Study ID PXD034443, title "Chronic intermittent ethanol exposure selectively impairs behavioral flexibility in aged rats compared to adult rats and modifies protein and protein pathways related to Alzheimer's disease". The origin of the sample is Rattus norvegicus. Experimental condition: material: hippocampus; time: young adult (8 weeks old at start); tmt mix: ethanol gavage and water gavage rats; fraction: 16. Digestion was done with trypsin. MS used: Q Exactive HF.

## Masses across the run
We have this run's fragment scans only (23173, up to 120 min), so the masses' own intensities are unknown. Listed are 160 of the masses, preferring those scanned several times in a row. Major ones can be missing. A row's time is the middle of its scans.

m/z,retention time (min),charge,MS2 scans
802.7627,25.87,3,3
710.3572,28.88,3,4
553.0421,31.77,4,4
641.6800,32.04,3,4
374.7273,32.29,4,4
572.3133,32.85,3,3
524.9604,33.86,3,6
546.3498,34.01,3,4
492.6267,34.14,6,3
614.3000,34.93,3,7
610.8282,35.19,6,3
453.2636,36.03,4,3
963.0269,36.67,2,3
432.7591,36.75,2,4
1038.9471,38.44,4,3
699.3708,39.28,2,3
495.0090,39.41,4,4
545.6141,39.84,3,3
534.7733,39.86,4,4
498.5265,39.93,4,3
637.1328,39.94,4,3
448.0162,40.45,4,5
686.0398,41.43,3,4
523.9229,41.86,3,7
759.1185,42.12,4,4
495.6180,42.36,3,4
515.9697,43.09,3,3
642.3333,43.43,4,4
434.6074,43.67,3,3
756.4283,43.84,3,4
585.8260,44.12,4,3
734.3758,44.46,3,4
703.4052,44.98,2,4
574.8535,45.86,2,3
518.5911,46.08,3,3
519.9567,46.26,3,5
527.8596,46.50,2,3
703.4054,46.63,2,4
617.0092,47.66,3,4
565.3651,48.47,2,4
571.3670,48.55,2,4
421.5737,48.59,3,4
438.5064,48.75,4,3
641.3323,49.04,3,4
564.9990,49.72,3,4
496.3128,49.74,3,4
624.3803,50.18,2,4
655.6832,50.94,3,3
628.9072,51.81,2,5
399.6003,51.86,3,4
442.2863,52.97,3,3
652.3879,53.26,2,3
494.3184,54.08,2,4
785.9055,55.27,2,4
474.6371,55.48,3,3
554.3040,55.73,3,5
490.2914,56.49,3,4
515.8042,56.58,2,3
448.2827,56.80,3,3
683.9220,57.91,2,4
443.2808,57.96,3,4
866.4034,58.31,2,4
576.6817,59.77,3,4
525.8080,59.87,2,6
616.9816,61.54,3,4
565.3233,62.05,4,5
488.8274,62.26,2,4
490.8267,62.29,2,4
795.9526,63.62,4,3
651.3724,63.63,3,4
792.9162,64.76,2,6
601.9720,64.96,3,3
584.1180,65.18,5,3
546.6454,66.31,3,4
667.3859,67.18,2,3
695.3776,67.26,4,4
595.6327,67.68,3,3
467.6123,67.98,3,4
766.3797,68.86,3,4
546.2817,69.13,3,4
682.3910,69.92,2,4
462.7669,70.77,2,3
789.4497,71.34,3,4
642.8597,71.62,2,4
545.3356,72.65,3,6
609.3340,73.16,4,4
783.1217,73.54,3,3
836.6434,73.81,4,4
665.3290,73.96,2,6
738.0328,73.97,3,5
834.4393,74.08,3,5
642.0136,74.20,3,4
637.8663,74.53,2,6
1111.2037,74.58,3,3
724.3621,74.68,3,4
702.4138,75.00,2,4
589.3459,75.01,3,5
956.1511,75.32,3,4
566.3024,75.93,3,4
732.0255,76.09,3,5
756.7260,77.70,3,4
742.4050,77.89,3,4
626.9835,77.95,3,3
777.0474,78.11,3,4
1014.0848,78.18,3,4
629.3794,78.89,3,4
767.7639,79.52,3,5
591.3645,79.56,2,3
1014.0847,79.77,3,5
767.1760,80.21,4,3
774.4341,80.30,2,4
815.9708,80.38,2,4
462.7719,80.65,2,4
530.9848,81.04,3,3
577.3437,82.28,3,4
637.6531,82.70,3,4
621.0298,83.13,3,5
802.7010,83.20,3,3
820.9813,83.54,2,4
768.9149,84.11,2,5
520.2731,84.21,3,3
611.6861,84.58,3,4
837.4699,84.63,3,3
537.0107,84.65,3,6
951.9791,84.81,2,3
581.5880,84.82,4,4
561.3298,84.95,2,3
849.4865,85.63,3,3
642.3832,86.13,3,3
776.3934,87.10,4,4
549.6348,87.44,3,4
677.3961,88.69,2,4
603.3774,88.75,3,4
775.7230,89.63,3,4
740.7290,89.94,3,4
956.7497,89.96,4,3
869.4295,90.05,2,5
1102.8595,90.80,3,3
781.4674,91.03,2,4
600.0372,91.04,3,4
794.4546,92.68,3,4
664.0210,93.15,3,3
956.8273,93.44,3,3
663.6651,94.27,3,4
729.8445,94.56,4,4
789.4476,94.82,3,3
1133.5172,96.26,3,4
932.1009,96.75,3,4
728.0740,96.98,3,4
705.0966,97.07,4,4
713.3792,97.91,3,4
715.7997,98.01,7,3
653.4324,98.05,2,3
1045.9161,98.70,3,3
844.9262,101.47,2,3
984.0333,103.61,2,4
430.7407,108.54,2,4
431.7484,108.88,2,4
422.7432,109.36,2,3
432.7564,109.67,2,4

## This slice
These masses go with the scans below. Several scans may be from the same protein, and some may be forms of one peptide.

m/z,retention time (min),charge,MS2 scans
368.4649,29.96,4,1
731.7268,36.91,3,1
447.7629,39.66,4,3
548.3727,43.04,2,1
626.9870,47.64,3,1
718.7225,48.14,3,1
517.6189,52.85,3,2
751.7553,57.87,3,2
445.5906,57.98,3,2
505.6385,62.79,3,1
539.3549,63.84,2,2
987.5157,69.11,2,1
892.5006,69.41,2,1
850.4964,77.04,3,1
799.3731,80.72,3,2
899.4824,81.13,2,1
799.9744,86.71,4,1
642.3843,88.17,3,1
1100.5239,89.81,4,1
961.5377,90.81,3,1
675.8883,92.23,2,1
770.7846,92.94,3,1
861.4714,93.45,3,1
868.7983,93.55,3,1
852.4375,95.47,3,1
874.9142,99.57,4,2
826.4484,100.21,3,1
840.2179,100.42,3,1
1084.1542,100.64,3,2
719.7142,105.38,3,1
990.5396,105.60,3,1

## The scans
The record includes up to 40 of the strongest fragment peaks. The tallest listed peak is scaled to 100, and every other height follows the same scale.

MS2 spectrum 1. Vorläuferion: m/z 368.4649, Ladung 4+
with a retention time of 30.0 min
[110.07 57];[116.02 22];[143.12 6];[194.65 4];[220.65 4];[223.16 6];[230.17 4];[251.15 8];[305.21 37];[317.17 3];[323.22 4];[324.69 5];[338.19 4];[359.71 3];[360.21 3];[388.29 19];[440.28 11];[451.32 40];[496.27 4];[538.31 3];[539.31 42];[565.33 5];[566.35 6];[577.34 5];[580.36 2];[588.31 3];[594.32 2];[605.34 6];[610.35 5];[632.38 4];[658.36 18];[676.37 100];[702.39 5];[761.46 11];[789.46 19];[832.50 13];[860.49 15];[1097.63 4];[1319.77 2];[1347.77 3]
Sequence: [TMTpro]-AYHLAC[Carbamidomethyl]K[TMTpro]
Estimated confidence: 99%
Other possibilities: -
Fragment ions: 451.32: y(1); 539.31: b(2); 676.37: b(3); 789.46: b(4); 860.49: b(5); 594.32: y(2)-NH3; 658.36: b(3)-H2O; 761.46: a(4); 832.50: a(5); 223.16: internal-HL-CO; 251.15: internal-HL; 110.07: imm(H); 305.21: intact tag

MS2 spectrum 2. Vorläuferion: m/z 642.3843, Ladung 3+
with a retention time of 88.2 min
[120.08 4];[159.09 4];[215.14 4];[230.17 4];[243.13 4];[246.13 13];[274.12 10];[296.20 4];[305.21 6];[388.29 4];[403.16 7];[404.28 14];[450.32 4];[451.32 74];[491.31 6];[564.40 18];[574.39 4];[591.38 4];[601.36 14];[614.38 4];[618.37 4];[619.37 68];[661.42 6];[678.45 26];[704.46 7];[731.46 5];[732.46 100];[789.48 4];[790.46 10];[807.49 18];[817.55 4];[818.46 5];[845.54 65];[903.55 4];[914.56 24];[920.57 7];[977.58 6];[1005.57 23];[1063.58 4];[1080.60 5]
Sequence: [TMTpro]-VSQLLC[Carbamidomethyl]LENIK[TMTpro]
Estimated confidence: 99%
Other possibilities: -
Fragment ions: 451.32: y(1); 564.40: y(2); 678.45: y(3); 807.49: y(4); 920.57: y(5); 1080.60: y(6); 404.28: b(1); 491.31: b(2); 619.37: b(3); 732.46: b(4); 845.54: b(5); 1005.57: b(6); 661.42: y(3)-NH3; 789.48: y(4)-H2O; 790.46: y(4)-NH3; 903.55: y(5)-NH3; 1063.58: y(6)-NH3; 601.36: b(3)-H2O; 591.38: a(3); 704.46: a(4); 817.55: a(5); 977.58: a(6); 215.14: internal-LE-CO; 243.13: internal-LE; 246.13: internal-LC[Carbamidomethyl]-CO; 274.12: internal-LC[Carbamidomethyl]; 403.16: internal-C[Carbamidomethyl]LE; 305.21: intact tag

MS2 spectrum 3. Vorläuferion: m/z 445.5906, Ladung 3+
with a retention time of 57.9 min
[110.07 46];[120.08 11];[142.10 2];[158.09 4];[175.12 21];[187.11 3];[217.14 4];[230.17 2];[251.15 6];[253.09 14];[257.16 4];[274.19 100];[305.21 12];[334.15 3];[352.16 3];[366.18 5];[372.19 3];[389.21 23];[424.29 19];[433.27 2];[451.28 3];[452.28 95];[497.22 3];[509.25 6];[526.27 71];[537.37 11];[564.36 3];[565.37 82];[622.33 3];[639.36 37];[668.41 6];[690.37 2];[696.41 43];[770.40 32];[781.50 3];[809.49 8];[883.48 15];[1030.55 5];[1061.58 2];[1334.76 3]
Sequence: [TMTpro]-FIMLHDVR
Estimated confidence: 99%
Other possibilities: -
Fragment ions: 175.12: y(1); 274.19: y(2); 389.21: y(3); 526.27: y(4); 639.36: y(5); 770.40: y(6); 883.48: y(7); 452.28: b(1); 565.37: b(2); 696.41: b(3); 809.49: b(4); 1061.58: b(6); 158.09: y(1)-NH3; 257.16: y(2)-NH3; 372.19: y(3)-NH3; 509.25: y(4)-NH3; 622.33: y(5)-NH3; 424.29: a(1); 537.37: a(2); 668.41: a(3); 781.50: a(4); 1334.76: parent; 251.15: internal-LH; 253.09: internal-HD; 352.16: internal-HDV; 366.18: internal-LHD; 497.22: internal-MLHD; 110.07: imm(H); 120.08: imm(F); 305.21: intact tag

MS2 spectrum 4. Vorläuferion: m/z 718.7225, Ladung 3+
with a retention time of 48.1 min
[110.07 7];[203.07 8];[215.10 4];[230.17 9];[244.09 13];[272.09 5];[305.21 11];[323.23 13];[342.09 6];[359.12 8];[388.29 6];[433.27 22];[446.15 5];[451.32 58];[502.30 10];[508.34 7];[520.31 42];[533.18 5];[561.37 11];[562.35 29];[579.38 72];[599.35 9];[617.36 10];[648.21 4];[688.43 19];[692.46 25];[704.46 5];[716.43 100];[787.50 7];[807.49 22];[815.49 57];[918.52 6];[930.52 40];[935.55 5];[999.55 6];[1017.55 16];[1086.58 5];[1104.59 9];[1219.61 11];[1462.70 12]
Sequence: [TMTpro]-QSPVVN[Deamidated]SSDQDIQK[TMTpro]
Estimated confidence: 99%
Other possibilities: -
Fragment ions: 451.32: y(1); 579.38: y(2); 692.46: y(3); 807.49: y(4); 935.55: y(5); 433.27: b(1); 520.31: b(2); 617.36: b(3); 716.43: b(4); 815.49: b(5); 930.52: b(6); 1017.55: b(7); 1104.59: b(8); 1219.61: b(9); 1462.70: b(11); 561.37: y(2)-H2O; 562.35: y(2)-NH3; 918.52: y(5)-NH3; 502.30: b(2)-H2O; 599.35: b(3)-H2O; 999.55: b(7)-H2O; 1086.58: b(8)-H2O; 688.43: a(4); 787.50: a(5); 203.07: internal-N[Deamidated]S; 215.10: internal-VN[Deamidated]; 244.09: internal-DQ; 359.12: internal-DQD; 446.15: internal-SDQD; 305.21: intact tag

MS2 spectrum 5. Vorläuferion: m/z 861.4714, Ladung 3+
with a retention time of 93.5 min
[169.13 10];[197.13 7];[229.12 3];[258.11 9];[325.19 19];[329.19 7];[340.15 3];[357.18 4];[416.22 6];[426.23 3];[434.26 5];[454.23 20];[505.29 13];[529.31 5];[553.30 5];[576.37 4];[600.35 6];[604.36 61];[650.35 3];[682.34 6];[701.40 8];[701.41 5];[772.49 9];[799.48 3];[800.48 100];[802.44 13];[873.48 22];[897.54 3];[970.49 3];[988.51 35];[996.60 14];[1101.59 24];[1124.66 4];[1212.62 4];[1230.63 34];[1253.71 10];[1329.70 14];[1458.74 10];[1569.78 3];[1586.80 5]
Sequence: [TMTpro]-EAVPVPVQEVEIDATTALSGPR
Estimated confidence: 99%
Other possibilities: -
Fragment ions: 329.19: y(3); 416.22: y(4); 529.31: y(5); 600.35: y(6); 701.40: y(7); 802.44: y(8); 873.48: y(9); 988.51: y(10); 1101.59: y(11); 1230.63: y(12); 1329.70: y(13); 1458.74: y(14); 1586.80: y(15); 434.26: b(1); 505.29: b(2); 604.36: b(3); 701.41: b(4); 800.48: b(5); 897.54: b(6); 996.60: b(7); 1124.66: b(8); 1253.71: b(9); 970.49: y(10)-H2O; 1212.62: y(12)-H2O; 1569.78: y(15)-NH3; 576.37: a(3); 772.49: a(5); 169.13: internal-VP-CO; 197.13: internal-VP; 229.12: internal-EV; 258.11: internal-QE; 325.19: internal-PVQ; 357.18: internal-VQE; 454.23: internal-PVQE; 553.30: internal-PVQEV; 650.35: internal-PVPVQE; 682.34: internal-PVQEVE

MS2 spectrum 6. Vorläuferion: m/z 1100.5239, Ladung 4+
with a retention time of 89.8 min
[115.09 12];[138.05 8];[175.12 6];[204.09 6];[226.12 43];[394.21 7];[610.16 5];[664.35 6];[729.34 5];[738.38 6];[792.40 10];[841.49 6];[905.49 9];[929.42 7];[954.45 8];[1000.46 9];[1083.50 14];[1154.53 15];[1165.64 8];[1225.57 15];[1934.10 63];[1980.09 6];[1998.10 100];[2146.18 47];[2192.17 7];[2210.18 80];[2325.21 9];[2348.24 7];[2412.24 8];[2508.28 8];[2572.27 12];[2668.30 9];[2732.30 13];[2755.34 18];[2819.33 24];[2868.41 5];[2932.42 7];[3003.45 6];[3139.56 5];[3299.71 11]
Sequence: [Acetyl]-AEPQPASSGLTDEAALSC[Carbamidomethyl]C[Carbamidomethyl]SDPDPSTK[TMTpro]DFLLQQTM[Oxidation]LR
Estimated confidence: 90%
Other possibilities: -
Fragment ions: 175.12: y(1); 664.35: y(5); 792.40: y(6); 905.49: y(7); 1165.64: y(9); 1998.10: y(14); 2210.18: y(16); 2325.21: y(17); 2412.24: y(18); 2572.27: y(19); 2732.30: y(20); 2819.33: y(21); 2932.42: y(22); 3003.45: y(23); 841.49: y(7)-CH4SO; 1934.10: y(14)-CH4SO; 1980.09: y(14)-H2O; 2146.18: y(16)-CH4SO; 2192.17: y(16)-H2O; 2348.24: y(18)-CH4SO; 2508.28: y(19)-CH4SO; 2668.30: y(20)-CH4SO; 2755.34: y(21)-CH4SO; 2868.41: y(22)-CH4SO; 226.12: internal-PQ; 394.21: internal-PQPA

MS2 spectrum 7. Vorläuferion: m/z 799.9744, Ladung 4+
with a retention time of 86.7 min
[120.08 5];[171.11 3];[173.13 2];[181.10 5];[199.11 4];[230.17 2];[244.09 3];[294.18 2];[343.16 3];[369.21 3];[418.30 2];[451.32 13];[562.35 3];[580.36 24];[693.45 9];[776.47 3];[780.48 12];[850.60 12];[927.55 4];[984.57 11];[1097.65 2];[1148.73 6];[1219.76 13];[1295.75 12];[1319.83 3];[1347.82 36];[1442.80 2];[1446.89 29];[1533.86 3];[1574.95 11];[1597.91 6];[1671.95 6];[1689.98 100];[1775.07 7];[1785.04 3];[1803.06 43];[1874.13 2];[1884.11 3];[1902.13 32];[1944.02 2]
Sequence: [TMTpro]-LK[TMTpro]PSNAQVQDIVPTIGFSIEK[TMTpro]
Estimated confidence: 99%
Other possibilities: -
Fragment ions: 451.32: y(1); 580.36: y(2); 693.45: y(3); 780.48: y(4); 927.55: y(5); 984.57: y(6); 1097.65: y(7); 1295.75: y(9); 418.30: b(1); 850.60: b(2); 1148.73: b(5); 1219.76: b(6); 1347.82: b(7); 1446.89: b(8); 1574.95: b(9); 1689.98: b(10); 1803.06: b(11); 1902.13: b(12); 562.35: y(2)-H2O; 1785.04: b(11)-H2O; 1884.11: b(12)-H2O; 1319.83: a(7); 1775.07: a(11); 1874.13: a(12); 171.11: internal-IG; 181.10: internal-PT-H2O; 199.11: internal-PT; 244.09: internal-QD; 343.16: internal-VQD; 369.21: internal-PTIG; 120.08: imm(F)

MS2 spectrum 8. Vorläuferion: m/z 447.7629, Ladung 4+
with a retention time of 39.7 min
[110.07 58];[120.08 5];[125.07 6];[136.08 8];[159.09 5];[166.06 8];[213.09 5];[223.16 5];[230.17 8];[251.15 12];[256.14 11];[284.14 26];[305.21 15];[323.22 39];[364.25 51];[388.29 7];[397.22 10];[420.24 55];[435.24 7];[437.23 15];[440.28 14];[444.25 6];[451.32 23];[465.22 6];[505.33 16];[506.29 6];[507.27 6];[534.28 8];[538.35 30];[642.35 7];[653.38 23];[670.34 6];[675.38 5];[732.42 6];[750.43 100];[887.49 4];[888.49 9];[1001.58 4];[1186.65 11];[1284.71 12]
Sequence: [TMTpro]-LSPWIHPDSK[TMTpro]
Estimated confidence: 99%
Other possibilities: -
Fragment ions: 451.32: y(1); 538.35: y(2); 653.38: y(3); 750.43: y(4); 887.49: y(5); 444.25: y(5)^2; 1186.65: y(7); 642.35: y(8)^2; 505.33: b(2); 732.42: y(4)-H2O; 435.24: y(5)-H2O^2; 213.09: internal-PD; 223.16: internal-IH-CO; 251.15: internal-IH; 256.14: internal-PW-CO; 284.14: internal-PW; 397.22: internal-PWI; 437.23: internal-WIH; 534.28: internal-PWIH; 110.07: imm(H); 159.09: imm(W); 305.21: intact tag

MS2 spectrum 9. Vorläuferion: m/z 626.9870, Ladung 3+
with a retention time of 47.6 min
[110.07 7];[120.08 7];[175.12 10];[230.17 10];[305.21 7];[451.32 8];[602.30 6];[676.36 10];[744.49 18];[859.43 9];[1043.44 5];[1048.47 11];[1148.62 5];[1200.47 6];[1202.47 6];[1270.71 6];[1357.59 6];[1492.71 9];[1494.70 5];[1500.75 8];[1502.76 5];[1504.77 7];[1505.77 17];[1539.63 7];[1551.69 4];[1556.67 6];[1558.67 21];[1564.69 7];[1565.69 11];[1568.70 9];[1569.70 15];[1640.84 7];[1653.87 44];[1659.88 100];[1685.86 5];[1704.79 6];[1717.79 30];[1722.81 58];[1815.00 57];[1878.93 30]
Sequence: no reliable match

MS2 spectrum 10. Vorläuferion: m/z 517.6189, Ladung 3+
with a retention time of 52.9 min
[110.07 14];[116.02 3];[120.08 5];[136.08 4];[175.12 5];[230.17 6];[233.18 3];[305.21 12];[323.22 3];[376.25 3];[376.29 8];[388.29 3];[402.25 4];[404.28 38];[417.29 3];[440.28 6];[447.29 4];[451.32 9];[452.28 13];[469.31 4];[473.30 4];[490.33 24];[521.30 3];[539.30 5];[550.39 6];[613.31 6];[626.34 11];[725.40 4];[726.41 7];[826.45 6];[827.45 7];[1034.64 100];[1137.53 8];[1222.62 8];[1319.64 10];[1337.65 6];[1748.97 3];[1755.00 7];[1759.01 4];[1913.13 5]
Sequence: [TMTpro]-FC[Carbamidomethyl]ITVSHLNR
Estimated confidence: 99%
Other possibilities: -
Fragment ions: 175.12: y(1); 402.25: y(3); 539.30: y(4); 626.34: y(5); 452.28: b(1); 725.40: b(3); 826.45: b(4); 110.07: imm(H); 120.08: imm(F); 305.21: intact tag; 827.45: b(4)+i

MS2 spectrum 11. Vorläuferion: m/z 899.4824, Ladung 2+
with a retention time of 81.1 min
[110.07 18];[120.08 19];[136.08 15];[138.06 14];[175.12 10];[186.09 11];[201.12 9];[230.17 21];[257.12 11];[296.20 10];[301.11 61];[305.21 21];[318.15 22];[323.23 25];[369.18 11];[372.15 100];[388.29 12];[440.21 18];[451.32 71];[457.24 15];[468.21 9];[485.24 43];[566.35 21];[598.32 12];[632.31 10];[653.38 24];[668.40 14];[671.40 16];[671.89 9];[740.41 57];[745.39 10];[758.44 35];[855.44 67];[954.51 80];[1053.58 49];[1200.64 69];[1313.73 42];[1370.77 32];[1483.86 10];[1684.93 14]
Sequence: DGQAIIFVVDSSDK[TMTpro]
Estimated confidence: 99%
Other possibilities: -
Fragment ions: 451.32: y(1); 566.35: y(2); 653.38: y(3); 740.41: y(4); 855.44: y(5); 954.51: y(6); 1053.58: y(7); 1200.64: y(8); 1313.73: y(9); 301.11: b(3); 372.15: b(4); 485.24: b(5); 598.32: b(6); 745.39: b(7); 468.21: b(5)-NH3; 457.24: a(5); 186.09: internal-GQ; 257.12: internal-GQA; 120.08: imm(F); 305.21: intact tag

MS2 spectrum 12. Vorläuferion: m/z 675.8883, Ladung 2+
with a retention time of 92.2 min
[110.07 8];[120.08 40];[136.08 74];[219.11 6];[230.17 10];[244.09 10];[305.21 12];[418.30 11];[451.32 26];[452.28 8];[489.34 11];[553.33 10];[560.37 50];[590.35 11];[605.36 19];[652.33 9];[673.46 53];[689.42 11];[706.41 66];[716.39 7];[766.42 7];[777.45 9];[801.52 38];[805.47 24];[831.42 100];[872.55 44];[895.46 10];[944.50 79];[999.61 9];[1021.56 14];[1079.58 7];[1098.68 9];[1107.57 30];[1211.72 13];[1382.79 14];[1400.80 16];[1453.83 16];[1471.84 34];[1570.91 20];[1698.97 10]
Sequence: unidentified

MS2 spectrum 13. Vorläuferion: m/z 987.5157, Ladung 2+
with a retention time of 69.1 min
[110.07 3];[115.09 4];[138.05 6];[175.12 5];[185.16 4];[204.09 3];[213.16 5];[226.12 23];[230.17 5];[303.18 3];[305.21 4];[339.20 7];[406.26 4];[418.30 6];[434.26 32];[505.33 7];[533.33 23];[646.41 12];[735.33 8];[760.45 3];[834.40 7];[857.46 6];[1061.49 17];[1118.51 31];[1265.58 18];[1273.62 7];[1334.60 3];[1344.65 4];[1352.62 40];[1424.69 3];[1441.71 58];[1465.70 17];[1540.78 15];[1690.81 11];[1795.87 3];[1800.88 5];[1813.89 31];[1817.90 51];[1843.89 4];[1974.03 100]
Sequence: [TMTpro]-EVPAGTEELSWAAGPR
Estimated confidence: 90%
Other possibilities: -
Fragment ions: 175.12: y(1); 857.46: y(8); 1273.62: y(12); 1344.65: y(13); 1441.71: y(14); 1540.78: y(15); 434.26: b(1); 533.33: b(2); 406.26: a(1); 505.33: a(2); 1974.03: parent; 226.12: internal-PAG; 305.21: intact tag

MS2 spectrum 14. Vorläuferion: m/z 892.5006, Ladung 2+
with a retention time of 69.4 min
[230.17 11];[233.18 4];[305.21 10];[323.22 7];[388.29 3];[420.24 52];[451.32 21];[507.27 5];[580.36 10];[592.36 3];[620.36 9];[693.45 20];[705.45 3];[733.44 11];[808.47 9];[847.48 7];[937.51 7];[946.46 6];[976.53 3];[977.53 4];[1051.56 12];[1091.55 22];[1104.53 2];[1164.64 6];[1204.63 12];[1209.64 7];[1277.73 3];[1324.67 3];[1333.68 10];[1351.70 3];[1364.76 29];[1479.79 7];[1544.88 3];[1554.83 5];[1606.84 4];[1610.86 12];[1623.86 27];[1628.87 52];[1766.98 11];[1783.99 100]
Sequence: [TMTpro]-N[Deamidated]SLLNEDLEK[TMTpro]
Estimated confidence: 99%
Other possibilities: -
Fragment ions: 451.32: y(1); 580.36: y(2); 693.45: y(3); 808.47: y(4); 937.51: y(5); 1051.56: y(6); 1164.64: y(7); 1277.73: y(8); 1364.76: y(9); 420.24: b(1); 507.27: b(2); 620.36: b(3); 733.44: b(4); 847.48: b(5); 976.53: b(6); 1091.55: b(7); 1204.63: b(8); 1333.68: b(9); 592.36: a(3); 705.45: a(4); 1783.99: parent; 305.21: intact tag

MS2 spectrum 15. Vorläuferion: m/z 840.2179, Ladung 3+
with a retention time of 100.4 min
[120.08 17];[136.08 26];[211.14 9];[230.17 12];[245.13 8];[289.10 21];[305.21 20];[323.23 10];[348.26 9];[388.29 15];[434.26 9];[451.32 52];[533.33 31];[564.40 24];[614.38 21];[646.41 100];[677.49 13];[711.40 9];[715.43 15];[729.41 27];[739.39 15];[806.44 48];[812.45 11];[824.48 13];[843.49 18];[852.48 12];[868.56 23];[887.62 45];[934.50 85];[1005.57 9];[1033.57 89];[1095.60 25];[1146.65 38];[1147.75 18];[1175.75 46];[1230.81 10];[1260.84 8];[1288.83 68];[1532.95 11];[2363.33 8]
Sequence: [TMTpro]-MK[TMTpro]PPLIPFVPLILK[TMTpro]
Estimated confidence: 99%
Other possibilities: -
Fragment ions: 451.32: y(1); 564.40: y(2); 677.49: y(3); 887.62: y(5); 1230.81: y(8); 868.56: b(2); 1175.75: b(5); 1288.83: b(6); 1532.95: b(8); 1147.75: a(5); 1260.84: a(6); 120.08: imm(F); 305.21: intact tag

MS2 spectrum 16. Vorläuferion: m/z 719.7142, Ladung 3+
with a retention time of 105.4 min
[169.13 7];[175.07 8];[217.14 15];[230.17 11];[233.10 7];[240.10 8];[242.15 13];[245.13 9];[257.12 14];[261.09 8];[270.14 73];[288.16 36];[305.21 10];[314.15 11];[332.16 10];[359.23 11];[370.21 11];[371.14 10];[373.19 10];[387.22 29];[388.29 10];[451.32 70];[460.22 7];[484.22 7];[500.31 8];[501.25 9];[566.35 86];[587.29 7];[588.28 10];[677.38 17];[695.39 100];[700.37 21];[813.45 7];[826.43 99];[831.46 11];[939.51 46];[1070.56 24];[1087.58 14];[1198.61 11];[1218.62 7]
Sequence: SSLVLSMLQQMLMEDK[TMTpro]
Estimated confidence: 99%
Other possibilities: -
Fragment ions: 451.32: y(1); 566.35: y(2); 695.39: y(3); 826.43: y(4); 939.51: y(5); 1070.56: y(6); 1198.61: y(7); 175.07: b(2); 288.16: b(3); 387.22: b(4); 500.31: b(5); 831.46: b(8); 1087.58: b(10); 1218.62: b(11); 677.38: y(3)-H2O; 270.14: b(3)-H2O; 700.37: b(7)-H2O; 813.45: b(8)-H2O; 359.23: a(4); 217.14: internal-ML-CO; 233.10: internal-ME-CO; 242.15: internal-LQ; 245.13: internal-ML; 257.12: internal-QQ; 261.09: internal-ME; 314.15: internal-LSM-H2O; 332.16: internal-LSM; 370.21: internal-LQQ; 373.19: internal-MLQ; 460.22: internal-SMLQ; 501.25: internal-MLQQ; 305.21: intact tag

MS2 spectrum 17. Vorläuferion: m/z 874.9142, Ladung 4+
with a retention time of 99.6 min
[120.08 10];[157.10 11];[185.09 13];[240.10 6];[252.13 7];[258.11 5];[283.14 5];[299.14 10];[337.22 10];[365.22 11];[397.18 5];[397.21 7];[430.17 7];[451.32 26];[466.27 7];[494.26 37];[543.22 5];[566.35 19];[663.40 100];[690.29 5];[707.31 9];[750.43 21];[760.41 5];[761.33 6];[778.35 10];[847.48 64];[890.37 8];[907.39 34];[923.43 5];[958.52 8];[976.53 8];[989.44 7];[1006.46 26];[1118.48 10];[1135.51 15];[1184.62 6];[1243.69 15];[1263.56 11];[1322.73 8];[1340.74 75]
Sequence: NPANYFAEVEQMAFDPSNMPPGIEPSPDK[TMTpro]
Estimated confidence: 99%
Other possibilities: -
Fragment ions: 451.32: y(1); 566.35: y(2); 663.40: y(3); 750.43: y(4); 847.48: y(5); 976.53: y(6); 1243.69: y(9); 1340.74: y(10); 283.14: b(3); 397.18: b(4); 707.31: b(6); 778.35: b(7); 907.39: b(8); 1006.46: b(9); 1135.51: b(10); 1263.56: b(11); 958.52: y(6)-H2O; 1322.73: y(10)-H2O; 543.22: b(5)-NH3; 690.29: b(6)-NH3; 761.33: b(7)-NH3; 890.37: b(8)-NH3; 989.44: b(9)-NH3; 1118.48: b(10)-NH3; 157.10: internal-PS-CO; 185.09: internal-PS; 240.10: internal-EQ-H2O; 252.13: internal-PPG; 258.11: internal-EQ; 299.14: internal-PSN; 365.22: internal-PPGI; 397.21: internal-PGIE; 430.17: internal-PSNM; 494.26: internal-PPGIE; 120.08: imm(F)

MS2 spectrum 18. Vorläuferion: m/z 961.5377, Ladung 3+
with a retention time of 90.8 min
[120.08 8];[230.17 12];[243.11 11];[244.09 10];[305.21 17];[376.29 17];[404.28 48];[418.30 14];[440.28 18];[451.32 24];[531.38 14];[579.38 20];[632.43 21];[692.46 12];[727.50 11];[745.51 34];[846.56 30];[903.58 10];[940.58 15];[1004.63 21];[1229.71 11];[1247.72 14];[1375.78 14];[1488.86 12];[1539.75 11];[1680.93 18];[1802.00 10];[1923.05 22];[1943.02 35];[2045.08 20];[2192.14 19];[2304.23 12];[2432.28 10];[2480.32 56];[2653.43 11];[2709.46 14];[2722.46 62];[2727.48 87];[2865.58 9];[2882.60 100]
Sequence: [TMTpro]-VPTVSRPYSFIEFDTFIQK[TMTpro]
Estimated confidence: 90%
Other possibilities: -
Fragment ions: 451.32: y(1); 579.38: y(2); 692.46: y(3); 940.58: y(5); 404.28: b(1); 1680.93: b(12); 1943.02: b(14); 2304.23: b(17); 2432.28: b(18); 376.29: a(1); 2882.60: parent; 120.08: imm(F); 305.21: intact tag

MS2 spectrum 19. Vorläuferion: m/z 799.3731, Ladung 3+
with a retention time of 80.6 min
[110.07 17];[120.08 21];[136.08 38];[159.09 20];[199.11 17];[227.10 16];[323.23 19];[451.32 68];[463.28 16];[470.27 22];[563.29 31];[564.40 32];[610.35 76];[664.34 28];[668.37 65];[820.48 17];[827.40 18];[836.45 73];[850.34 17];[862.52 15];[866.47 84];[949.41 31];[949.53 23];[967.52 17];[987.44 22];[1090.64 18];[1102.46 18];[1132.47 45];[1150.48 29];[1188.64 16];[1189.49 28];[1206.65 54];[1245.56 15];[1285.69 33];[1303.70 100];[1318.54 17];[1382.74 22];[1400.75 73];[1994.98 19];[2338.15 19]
Sequence: [TMTpro]-SAFPELEESDC[Carbamidomethyl]YTGPFSR
Estimated confidence: 99%
Other possibilities: -
Fragment ions: 563.29: y(5); 664.34: y(6); 827.40: y(7); 987.44: y(8); 1102.46: y(9); 1189.49: y(10); 1318.54: y(11); 463.28: b(2); 610.35: b(3); 836.45: b(5); 949.53: b(6); 120.08: imm(F); 136.08: imm(Y)

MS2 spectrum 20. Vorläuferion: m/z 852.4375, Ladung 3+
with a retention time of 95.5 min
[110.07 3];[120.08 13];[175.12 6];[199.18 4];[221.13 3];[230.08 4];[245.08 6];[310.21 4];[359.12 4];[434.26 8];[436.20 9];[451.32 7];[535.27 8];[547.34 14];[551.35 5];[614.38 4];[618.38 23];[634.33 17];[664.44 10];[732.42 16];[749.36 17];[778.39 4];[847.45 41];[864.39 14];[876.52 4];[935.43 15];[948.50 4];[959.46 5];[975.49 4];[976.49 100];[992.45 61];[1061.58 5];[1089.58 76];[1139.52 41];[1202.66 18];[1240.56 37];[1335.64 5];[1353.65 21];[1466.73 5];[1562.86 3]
Sequence: [TMTpro]-ELANDELILTFGADDVVC[Carbamidomethyl]TR
Estimated confidence: 99%
Other possibilities: -
Fragment ions: 175.12: y(1); 436.20: y(3); 535.27: y(4); 634.33: y(5); 749.36: y(6); 864.39: y(7); 935.43: y(8); 992.45: y(9); 1139.52: y(10); 1240.56: y(11); 1353.65: y(12); 1466.73: y(13); 434.26: b(1); 547.34: b(2); 618.38: b(3); 732.42: b(4); 847.45: b(5); 976.49: b(6); 1089.58: b(7); 1202.66: b(8); 1335.64: y(12)-H2O; 959.46: b(6)-NH3; 948.50: a(6); 1061.58: a(7); 230.08: internal-ND; 245.08: internal-DE; 359.12: internal-NDE; 120.08: imm(F)

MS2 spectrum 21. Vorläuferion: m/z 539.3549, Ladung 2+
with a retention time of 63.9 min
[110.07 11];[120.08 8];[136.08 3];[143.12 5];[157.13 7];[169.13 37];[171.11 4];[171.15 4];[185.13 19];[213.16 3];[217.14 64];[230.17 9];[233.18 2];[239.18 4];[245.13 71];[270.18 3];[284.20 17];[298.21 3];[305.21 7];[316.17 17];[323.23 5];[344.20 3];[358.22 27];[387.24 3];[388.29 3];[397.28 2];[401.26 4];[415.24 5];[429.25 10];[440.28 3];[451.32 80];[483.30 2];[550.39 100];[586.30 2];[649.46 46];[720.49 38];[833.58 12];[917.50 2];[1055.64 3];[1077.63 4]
Sequence: LMLAVVK[TMTpro]
Estimated confidence: 98%
Other possibilities: -
Fragment ions: 451.32: y(1); 550.39: y(2); 649.46: y(3); 720.49: y(4); 833.58: y(5); 245.13: b(2); 358.22: b(3); 429.25: b(4); 217.14: a(2); 401.26: a(4); 143.12: internal-AV-CO; 157.13: internal-LA-CO; 171.11: internal-AV; 185.13: internal-LA; 270.18: internal-AVV; 284.20: internal-LAV; 316.17: internal-MLA; 415.24: internal-MLAV; 305.21: intact tag

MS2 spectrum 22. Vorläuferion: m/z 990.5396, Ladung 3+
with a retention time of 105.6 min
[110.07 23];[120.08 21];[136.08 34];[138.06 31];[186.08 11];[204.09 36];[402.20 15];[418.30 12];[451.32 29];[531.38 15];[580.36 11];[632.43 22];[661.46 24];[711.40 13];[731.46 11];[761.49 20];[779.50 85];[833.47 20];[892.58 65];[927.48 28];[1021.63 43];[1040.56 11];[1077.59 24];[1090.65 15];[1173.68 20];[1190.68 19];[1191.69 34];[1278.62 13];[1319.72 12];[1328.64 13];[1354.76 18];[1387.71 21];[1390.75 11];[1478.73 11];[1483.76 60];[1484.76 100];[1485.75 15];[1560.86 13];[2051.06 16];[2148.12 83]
Sequence: [TMTpro]-ILTFLESTYIPPSYISEMEK[TMTpro]
Estimated confidence: 99%
Other possibilities: -
Fragment ions: 451.32: y(1); 580.36: y(2); 711.40: y(3); 927.48: y(5); 1040.56: y(6); 1387.71: y(9); 1484.76: y(10); 418.30: b(1); 531.38: b(2); 632.43: b(3); 779.50: b(4); 892.58: b(5); 1021.63: b(6); 761.49: b(4)-H2O; 1090.65: b(7)-H2O; 1191.69: b(8)-H2O; 1354.76: b(9)-H2O; 120.08: imm(F); 136.08: imm(Y)

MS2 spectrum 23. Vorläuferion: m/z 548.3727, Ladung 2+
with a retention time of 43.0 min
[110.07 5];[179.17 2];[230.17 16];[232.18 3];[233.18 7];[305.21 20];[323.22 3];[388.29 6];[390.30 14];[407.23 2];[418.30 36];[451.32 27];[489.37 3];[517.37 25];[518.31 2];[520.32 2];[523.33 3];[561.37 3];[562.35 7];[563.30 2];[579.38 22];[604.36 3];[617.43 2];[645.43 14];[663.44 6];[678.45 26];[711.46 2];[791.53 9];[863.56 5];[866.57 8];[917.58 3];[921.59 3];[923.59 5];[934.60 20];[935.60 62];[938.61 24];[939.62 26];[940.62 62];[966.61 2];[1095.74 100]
Sequence: no reliable match

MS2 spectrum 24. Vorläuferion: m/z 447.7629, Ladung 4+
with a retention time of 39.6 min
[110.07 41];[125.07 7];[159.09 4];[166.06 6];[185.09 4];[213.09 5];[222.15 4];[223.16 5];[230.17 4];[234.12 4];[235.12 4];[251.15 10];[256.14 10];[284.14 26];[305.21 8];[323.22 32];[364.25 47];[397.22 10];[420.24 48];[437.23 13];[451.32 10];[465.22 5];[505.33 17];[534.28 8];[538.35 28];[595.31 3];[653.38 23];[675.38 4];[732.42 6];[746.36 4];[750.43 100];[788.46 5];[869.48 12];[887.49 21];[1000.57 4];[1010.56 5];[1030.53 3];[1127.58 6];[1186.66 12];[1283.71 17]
The same precursor as scan 8 and at about the same time. The peaks in common include scan 8's b(2), y(1), y(2), y(3), y(4), y(5) and y(7).
Sequence: [TMTpro]-LSPWIHPDSK[TMTpro]
Estimated confidence: 99%
Other possibilities: -
Fragment ions: 451.32: y(1); 538.35: y(2); 653.38: y(3); 750.43: y(4); 887.49: y(5); 1000.57: y(6); 1186.66: y(7); 1283.71: y(8); 505.33: b(2); 788.46: b(4); 732.42: y(4)-H2O; 869.48: y(5)-H2O; 185.09: internal-SP; 213.09: internal-PD; 223.16: internal-IH-CO; 235.12: internal-HP; 251.15: internal-IH; 256.14: internal-PW-CO; 284.14: internal-PW; 397.22: internal-PWI; 437.23: internal-WIH; 534.28: internal-PWIH; 746.36: internal-PWIHPD; 110.07: imm(H); 159.09: imm(W); 305.21: intact tag

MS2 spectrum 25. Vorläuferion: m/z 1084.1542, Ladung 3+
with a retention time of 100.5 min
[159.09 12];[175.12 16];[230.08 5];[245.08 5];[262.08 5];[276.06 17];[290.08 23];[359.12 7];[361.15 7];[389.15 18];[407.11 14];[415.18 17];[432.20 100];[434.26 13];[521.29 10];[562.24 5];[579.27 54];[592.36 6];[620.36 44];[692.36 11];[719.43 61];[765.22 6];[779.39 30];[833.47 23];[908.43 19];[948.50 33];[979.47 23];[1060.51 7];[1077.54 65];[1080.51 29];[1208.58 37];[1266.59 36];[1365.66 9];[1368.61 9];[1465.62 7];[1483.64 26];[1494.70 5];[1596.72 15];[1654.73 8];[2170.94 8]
Sequence: [TMTpro]-ESVVNDEMC[Carbamidomethyl]DIC[Carbamidomethyl]EVWTAESLFPC[Carbamidomethyl]R
Estimated confidence: 99%
Other possibilities: -
Fragment ions: 175.12: y(1); 432.20: y(3); 579.27: y(4); 692.36: y(5); 779.39: y(6); 908.43: y(7); 979.47: y(8); 1080.51: y(9); 1266.59: y(10); 1365.66: y(11); 1494.70: y(12); 1654.73: y(13); 434.26: b(1); 521.29: b(2); 620.36: b(3); 719.43: b(4); 833.47: b(5); 948.50: b(6); 1077.54: b(7); 1208.58: b(8); 1368.61: b(9); 1483.64: b(10); 1596.72: b(11); 2170.94: b(15); 415.18: y(3)-NH3; 562.24: y(4)-NH3; 1060.51: b(7)-NH3; 1465.62: b(10)-H2O; 592.36: a(3); 230.08: internal-ND; 245.08: internal-DE; 262.08: internal-C[Carbamidomethyl]E-CO; 276.06: internal-C[Carbamidomethyl]D; 290.08: internal-C[Carbamidomethyl]E; 359.12: internal-NDE; 389.15: internal-C[Carbamidomethyl]DI; 407.11: internal-MC[Carbamidomethyl]D; 159.09: imm(W)

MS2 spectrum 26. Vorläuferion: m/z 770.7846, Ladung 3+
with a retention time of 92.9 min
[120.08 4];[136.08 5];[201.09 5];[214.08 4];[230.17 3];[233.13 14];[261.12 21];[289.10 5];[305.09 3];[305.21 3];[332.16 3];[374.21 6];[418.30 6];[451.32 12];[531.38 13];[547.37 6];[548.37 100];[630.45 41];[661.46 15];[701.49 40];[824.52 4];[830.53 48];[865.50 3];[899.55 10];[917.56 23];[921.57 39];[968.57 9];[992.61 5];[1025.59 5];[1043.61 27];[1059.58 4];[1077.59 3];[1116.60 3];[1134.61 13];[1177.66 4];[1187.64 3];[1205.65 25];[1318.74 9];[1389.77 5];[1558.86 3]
Sequence: [TMTpro]-LLVAESC[Carbamidomethyl]GALAPYLPK[TMTpro]
Estimated confidence: 99%
Other possibilities: -
Fragment ions: 451.32: y(1); 548.37: y(2); 661.46: y(3); 824.52: y(4); 921.57: y(5); 992.61: y(6); 418.30: b(1); 531.38: b(2); 630.45: b(3); 701.49: b(4); 830.53: b(5); 917.56: b(6); 1077.59: b(7); 1134.61: b(8); 1205.65: b(9); 1318.74: b(10); 1389.77: b(11); 899.55: b(6)-H2O; 1059.58: b(7)-H2O; 1116.60: b(8)-H2O; 1187.64: b(9)-H2O; 1177.66: a(9); 201.09: internal-AE; 233.13: internal-PY-CO; 261.12: internal-PY; 289.10: internal-C[Carbamidomethyl]GA; 305.09: internal-SC[Carbamidomethyl]G; 332.16: internal-APY; 374.21: internal-PYL; 136.08: imm(Y); 305.21: intact tag

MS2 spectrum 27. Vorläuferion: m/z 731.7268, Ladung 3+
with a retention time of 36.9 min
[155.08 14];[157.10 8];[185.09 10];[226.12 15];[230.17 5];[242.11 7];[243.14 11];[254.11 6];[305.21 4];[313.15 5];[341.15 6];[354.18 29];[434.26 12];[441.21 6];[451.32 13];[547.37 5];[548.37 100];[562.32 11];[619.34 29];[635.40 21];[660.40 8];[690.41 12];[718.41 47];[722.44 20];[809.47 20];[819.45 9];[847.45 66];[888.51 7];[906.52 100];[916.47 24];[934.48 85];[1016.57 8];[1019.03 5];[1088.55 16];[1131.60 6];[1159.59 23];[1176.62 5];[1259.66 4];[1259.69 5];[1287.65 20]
Sequence: [TMTpro]-EQGVESPGAQPSSSPK[TMTpro]
Estimated confidence: 99%
Other possibilities: -
Fragment ions: 451.32: y(1); 548.37: y(2); 635.40: y(3); 722.44: y(4); 809.47: y(5); 906.52: y(6); 1259.69: y(10); 434.26: b(1); 562.32: b(2); 619.34: b(3); 718.41: b(4); 847.45: b(5); 934.48: b(6); 1088.55: b(8); 1159.59: b(9); 1287.65: b(10); 888.51: y(6)-H2O; 1016.57: y(7)-H2O; 916.47: b(6)-H2O; 690.41: a(4); 819.45: a(5); 1131.60: a(9); 1259.66: a(10); 155.08: internal-PG; 157.10: internal-GV; 185.09: internal-SP; 226.12: internal-QP; 242.11: internal-SPG; 313.15: internal-QPS; 354.18: internal-PGAQ; 305.21: intact tag

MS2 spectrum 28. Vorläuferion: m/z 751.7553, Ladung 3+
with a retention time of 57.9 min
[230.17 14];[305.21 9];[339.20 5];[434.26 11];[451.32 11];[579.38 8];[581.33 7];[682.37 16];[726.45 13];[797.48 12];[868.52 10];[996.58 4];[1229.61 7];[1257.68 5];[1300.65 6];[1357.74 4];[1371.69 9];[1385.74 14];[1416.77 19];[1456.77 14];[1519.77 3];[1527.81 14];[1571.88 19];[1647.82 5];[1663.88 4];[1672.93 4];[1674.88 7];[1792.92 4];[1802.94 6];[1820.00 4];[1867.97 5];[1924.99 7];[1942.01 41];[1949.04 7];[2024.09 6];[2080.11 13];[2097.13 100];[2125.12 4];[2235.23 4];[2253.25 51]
Sequence: [TMTpro]-MFLRRM[Oxidation]STPSFQK[TMTpro]
Estimated confidence: 25%
Other possibilities: [TMTpro]-M[Oxidation]FLRRMSTPSFQK[TMTpro] 20%; something else 55%
The peaks do not settle the modification site.
Fragment ions for the leading candidate: 451.32: y(1); 579.38: y(2); 726.45: y(3); 1527.81: b(10); 1674.88: b(11); 1802.94: b(12); 2253.25: parent; 305.21: intact tag

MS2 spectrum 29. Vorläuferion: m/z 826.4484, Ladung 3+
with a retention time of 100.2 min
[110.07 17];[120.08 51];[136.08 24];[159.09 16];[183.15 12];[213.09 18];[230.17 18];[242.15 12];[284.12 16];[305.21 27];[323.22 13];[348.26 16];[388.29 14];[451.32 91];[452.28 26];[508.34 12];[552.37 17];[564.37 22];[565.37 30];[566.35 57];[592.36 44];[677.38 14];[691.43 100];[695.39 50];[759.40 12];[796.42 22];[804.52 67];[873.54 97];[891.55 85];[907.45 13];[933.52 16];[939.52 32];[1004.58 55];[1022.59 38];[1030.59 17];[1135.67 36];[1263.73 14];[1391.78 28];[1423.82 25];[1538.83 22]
Compared with scan 16, this peptide measures about 320.20 Da heavier. Shared peaks include that scan's y(1), y(2), y(3) and y(5). Shifted by that mass: that scan's b(11) to 1538.83.
Sequence: [TMTpro]-SSLVLSMLQQM[Oxidation]LMEDK[TMTpro]
Estimated confidence: 98%
Other possibilities: -
Fragment ions: 451.32: y(1); 566.35: y(2); 695.39: y(3); 939.52: y(5); 592.36: b(3); 691.43: b(4); 804.52: b(5); 891.55: b(6); 1022.59: b(7); 1135.67: b(8); 1263.73: b(9); 1391.78: b(10); 1538.83: b(11); 677.38: y(3)-H2O; 873.54: b(6)-H2O; 1004.58: b(7)-H2O; 564.37: a(3); 242.15: internal-LQ; 305.21: intact tag

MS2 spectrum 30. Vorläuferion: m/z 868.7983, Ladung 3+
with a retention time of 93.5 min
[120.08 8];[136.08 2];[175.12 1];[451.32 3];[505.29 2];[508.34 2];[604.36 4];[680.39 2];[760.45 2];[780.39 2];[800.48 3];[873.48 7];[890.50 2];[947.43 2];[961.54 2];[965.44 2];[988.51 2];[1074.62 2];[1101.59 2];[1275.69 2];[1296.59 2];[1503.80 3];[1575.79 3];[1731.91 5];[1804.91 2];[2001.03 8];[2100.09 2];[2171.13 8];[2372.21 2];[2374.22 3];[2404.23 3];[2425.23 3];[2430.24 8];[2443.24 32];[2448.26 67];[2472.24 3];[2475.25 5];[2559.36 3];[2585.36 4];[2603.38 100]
Sequence: [TMTpro]-EAVPVPVQEVEIDATTALSGPR with a sodium ion in place of a proton (+21.982 Da) (unlocalised)
Estimated confidence: 40%
Other possibilities: something else 60%
Fragment ions: 175.12: y(1); 873.48: y(9); 988.51: y(10); 1101.59: y(11); 1804.91: y(17); 2001.03: y(19); 2100.09: y(20); 2171.13: y(21); 505.29: b(2); 604.36: b(3); 800.48: b(5); 1275.69: b(9); 1503.80: b(11); 1731.91: b(13)

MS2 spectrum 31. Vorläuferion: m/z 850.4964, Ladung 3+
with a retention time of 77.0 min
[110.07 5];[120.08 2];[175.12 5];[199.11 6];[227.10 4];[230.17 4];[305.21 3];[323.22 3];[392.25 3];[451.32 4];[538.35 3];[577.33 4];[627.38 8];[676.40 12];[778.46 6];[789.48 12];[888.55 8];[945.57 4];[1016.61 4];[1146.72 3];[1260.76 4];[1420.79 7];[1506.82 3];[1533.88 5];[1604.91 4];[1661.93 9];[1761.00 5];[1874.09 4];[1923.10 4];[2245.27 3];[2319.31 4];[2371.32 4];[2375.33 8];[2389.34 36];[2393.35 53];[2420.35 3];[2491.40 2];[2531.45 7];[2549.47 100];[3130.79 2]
Sequence: [TMTpro]-SAGGVLVGALC[Carbamidomethyl]NSK[TMTpro]PELLR
Estimated confidence: 99%
Other possibilities: -
Fragment ions: 175.12: y(1); 627.38: y(5); 1146.72: y(7); 1260.76: y(8); 1420.79: y(9); 1533.88: y(10); 1604.91: y(11); 1661.93: y(12); 1761.00: y(13); 1874.09: y(14); 392.25: b(1); 577.33: b(4); 676.40: b(5); 789.48: b(6); 888.55: b(7); 945.57: b(8); 1016.61: b(9); 1923.10: b(14); 2245.27: b(17)-NH3; 2549.47: parent; 305.21: intact tag

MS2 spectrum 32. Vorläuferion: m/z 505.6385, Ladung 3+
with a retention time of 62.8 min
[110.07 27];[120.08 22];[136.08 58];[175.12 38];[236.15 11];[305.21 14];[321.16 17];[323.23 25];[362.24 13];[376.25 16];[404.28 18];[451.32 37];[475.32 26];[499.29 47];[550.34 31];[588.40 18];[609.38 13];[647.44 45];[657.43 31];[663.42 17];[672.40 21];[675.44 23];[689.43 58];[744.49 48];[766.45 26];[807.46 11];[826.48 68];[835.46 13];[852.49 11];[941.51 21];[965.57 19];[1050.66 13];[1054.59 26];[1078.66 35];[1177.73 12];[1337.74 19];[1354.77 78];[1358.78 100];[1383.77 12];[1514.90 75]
Sequence: [TMTpro]-RIDYILVYR
Estimated confidence: 99%
Other possibilities: -
Fragment ions: 175.12: y(1); 550.34: y(4); 663.42: y(5); 826.48: y(6); 941.51: y(7); 1054.59: y(8); 689.43: b(3); 852.49: b(4); 965.57: b(5); 1078.66: b(6); 1177.73: b(7); 321.16: y(2)-NH3; 672.40: b(3)-NH3; 835.46: b(4)-NH3; 1050.66: a(6); 1514.90: parent; 136.08: imm(Y); 305.21: intact tag

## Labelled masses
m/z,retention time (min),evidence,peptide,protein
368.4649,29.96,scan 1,[TMTpro]-AYHLAC[Carbamidomethyl]K[TMTpro],Pacsin1
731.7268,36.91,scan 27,[TMTpro]-EQGVESPGAQPSSSPK[TMTpro],Txlna
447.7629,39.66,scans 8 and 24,[TMTpro]-LSPWIHPDSK[TMTpro],Prmt5
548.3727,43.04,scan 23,not assigned,-
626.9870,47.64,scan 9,not assigned,-
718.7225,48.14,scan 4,[TMTpro]-QSPVVN[Deamidated]SSDQDIQK[TMTpro],Relch
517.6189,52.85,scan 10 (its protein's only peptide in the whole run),[TMTpro]-FC[Carbamidomethyl]ITVSHLNR,Pex11b (rests on one peptide)
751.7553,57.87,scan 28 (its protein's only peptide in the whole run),[TMTpro]-MFLRRM[Oxidation]STPSFQK[TMTpro] (only a guess),"Y-linked testis-specific protein 1-like (A0ABK0LVF8), if the peptide is right (rests on one peptide)"
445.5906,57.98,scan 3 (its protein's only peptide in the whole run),[TMTpro]-FIMLHDVR,Trappc2 (rests on one peptide)
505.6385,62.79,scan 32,[TMTpro]-RIDYILVYR,Ano3
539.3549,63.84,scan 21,LMLAVVK[TMTpro],Anxa6
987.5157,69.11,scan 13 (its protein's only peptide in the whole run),[TMTpro]-EVPAGTEELSWAAGPR,Abcb6 (rests on one peptide)
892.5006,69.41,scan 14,[TMTpro]-N[Deamidated]SLLNEDLEK[TMTpro],Pacsin1
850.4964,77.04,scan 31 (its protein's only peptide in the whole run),[TMTpro]-SAGGVLVGALC[Carbamidomethyl]NSK[TMTpro]PELLR,Prepl (rests on one peptide)
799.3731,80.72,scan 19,[TMTpro]-SAFPELEESDC[Carbamidomethyl]YTGPFSR,Ano3
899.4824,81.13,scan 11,DGQAIIFVVDSSDK[TMTpro],Arl6
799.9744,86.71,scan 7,[TMTpro]-LK[TMTpro]PSNAQVQDIVPTIGFSIEK[TMTpro],Arl6
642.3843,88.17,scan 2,[TMTpro]-VSQLLC[Carbamidomethyl]LENIK[TMTpro],Arl6
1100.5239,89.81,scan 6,[Acetyl]-AEPQPASSGLTDEAALSC[Carbamidomethyl]C[Carbamidomethyl]SDPDPSTK[TMTpro]DFLLQQTM[Oxidation]LR,Glo1
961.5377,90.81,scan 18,[TMTpro]-VPTVSRPYSFIEFDTFIQK[TMTpro],Sec22b
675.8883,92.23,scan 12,not assigned,-
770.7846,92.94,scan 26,[TMTpro]-LLVAESC[Carbamidomethyl]GALAPYLPK[TMTpro],Relch
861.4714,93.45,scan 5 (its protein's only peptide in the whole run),[TMTpro]-EAVPVPVQEVEIDATTALSGPR,Nudcd3 (rests on one peptide)
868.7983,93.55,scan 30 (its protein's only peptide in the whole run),"[TMTpro]-EAVPVPVQEVEIDATTALSGPR and a sodium ion in place of a proton (+21.982 Da), position not fixed by the fragments (only a guess)","Nudcd3, if the peptide is right (rests on one peptide)"
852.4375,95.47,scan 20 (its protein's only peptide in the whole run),[TMTpro]-ELANDELILTFGADDVVC[Carbamidomethyl]TR,Crabp1 (rests on one peptide)
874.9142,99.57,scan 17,NPANYFAEVEQMAFDPSNMPPGIEPSPDK[TMTpro],Cat
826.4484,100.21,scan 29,[TMTpro]-SSLVLSMLQQM[Oxidation]LMEDK[TMTpro],Relch
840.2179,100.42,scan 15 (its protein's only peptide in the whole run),[TMTpro]-MK[TMTpro]PPLIPFVPLILK[TMTpro],Rapgefl1 (rests on one peptide)
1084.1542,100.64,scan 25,[TMTpro]-ESVVNDEMC[Carbamidomethyl]DIC[Carbamidomethyl]EVWTAESLFPC[Carbamidomethyl]R,Phf24
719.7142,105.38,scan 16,SSLVLSMLQQMLMEDK[TMTpro],Relch
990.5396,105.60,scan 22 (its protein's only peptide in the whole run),[TMTpro]-ILTFLESTYIPPSYISEMEK[TMTpro],Nup210 (rests on one peptide)

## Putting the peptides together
- Scans 1 and 14: 2 peptides of Protein kinase C and casein kinase substrate in neurons protein 1 (Pacsin1, Q9Z0W5). These scans cover residues 100-109 and 156-162 of its 441 residues.
- Scans 2, 7 and 11: 3 peptides of ADP-ribosylation factor-like protein 6 (Arl6, A0A8J8YB99). These scans cover residues 37-57, 86-99 and 143-153 of its 193 residues.
- Scans 4, 16, 26 and 29: 3 peptides of RAB11-binding protein RELCH (Relch, A0A8I5ZRA1). These scans cover residues 421-434, 628-643 and 647-662 of its 1226 residues.
- Scans 19 and 32: 2 peptides of Anoctamin (Ano3, F1M0A0). These scans cover residues 163-171 and 268-285 of its 981 residues.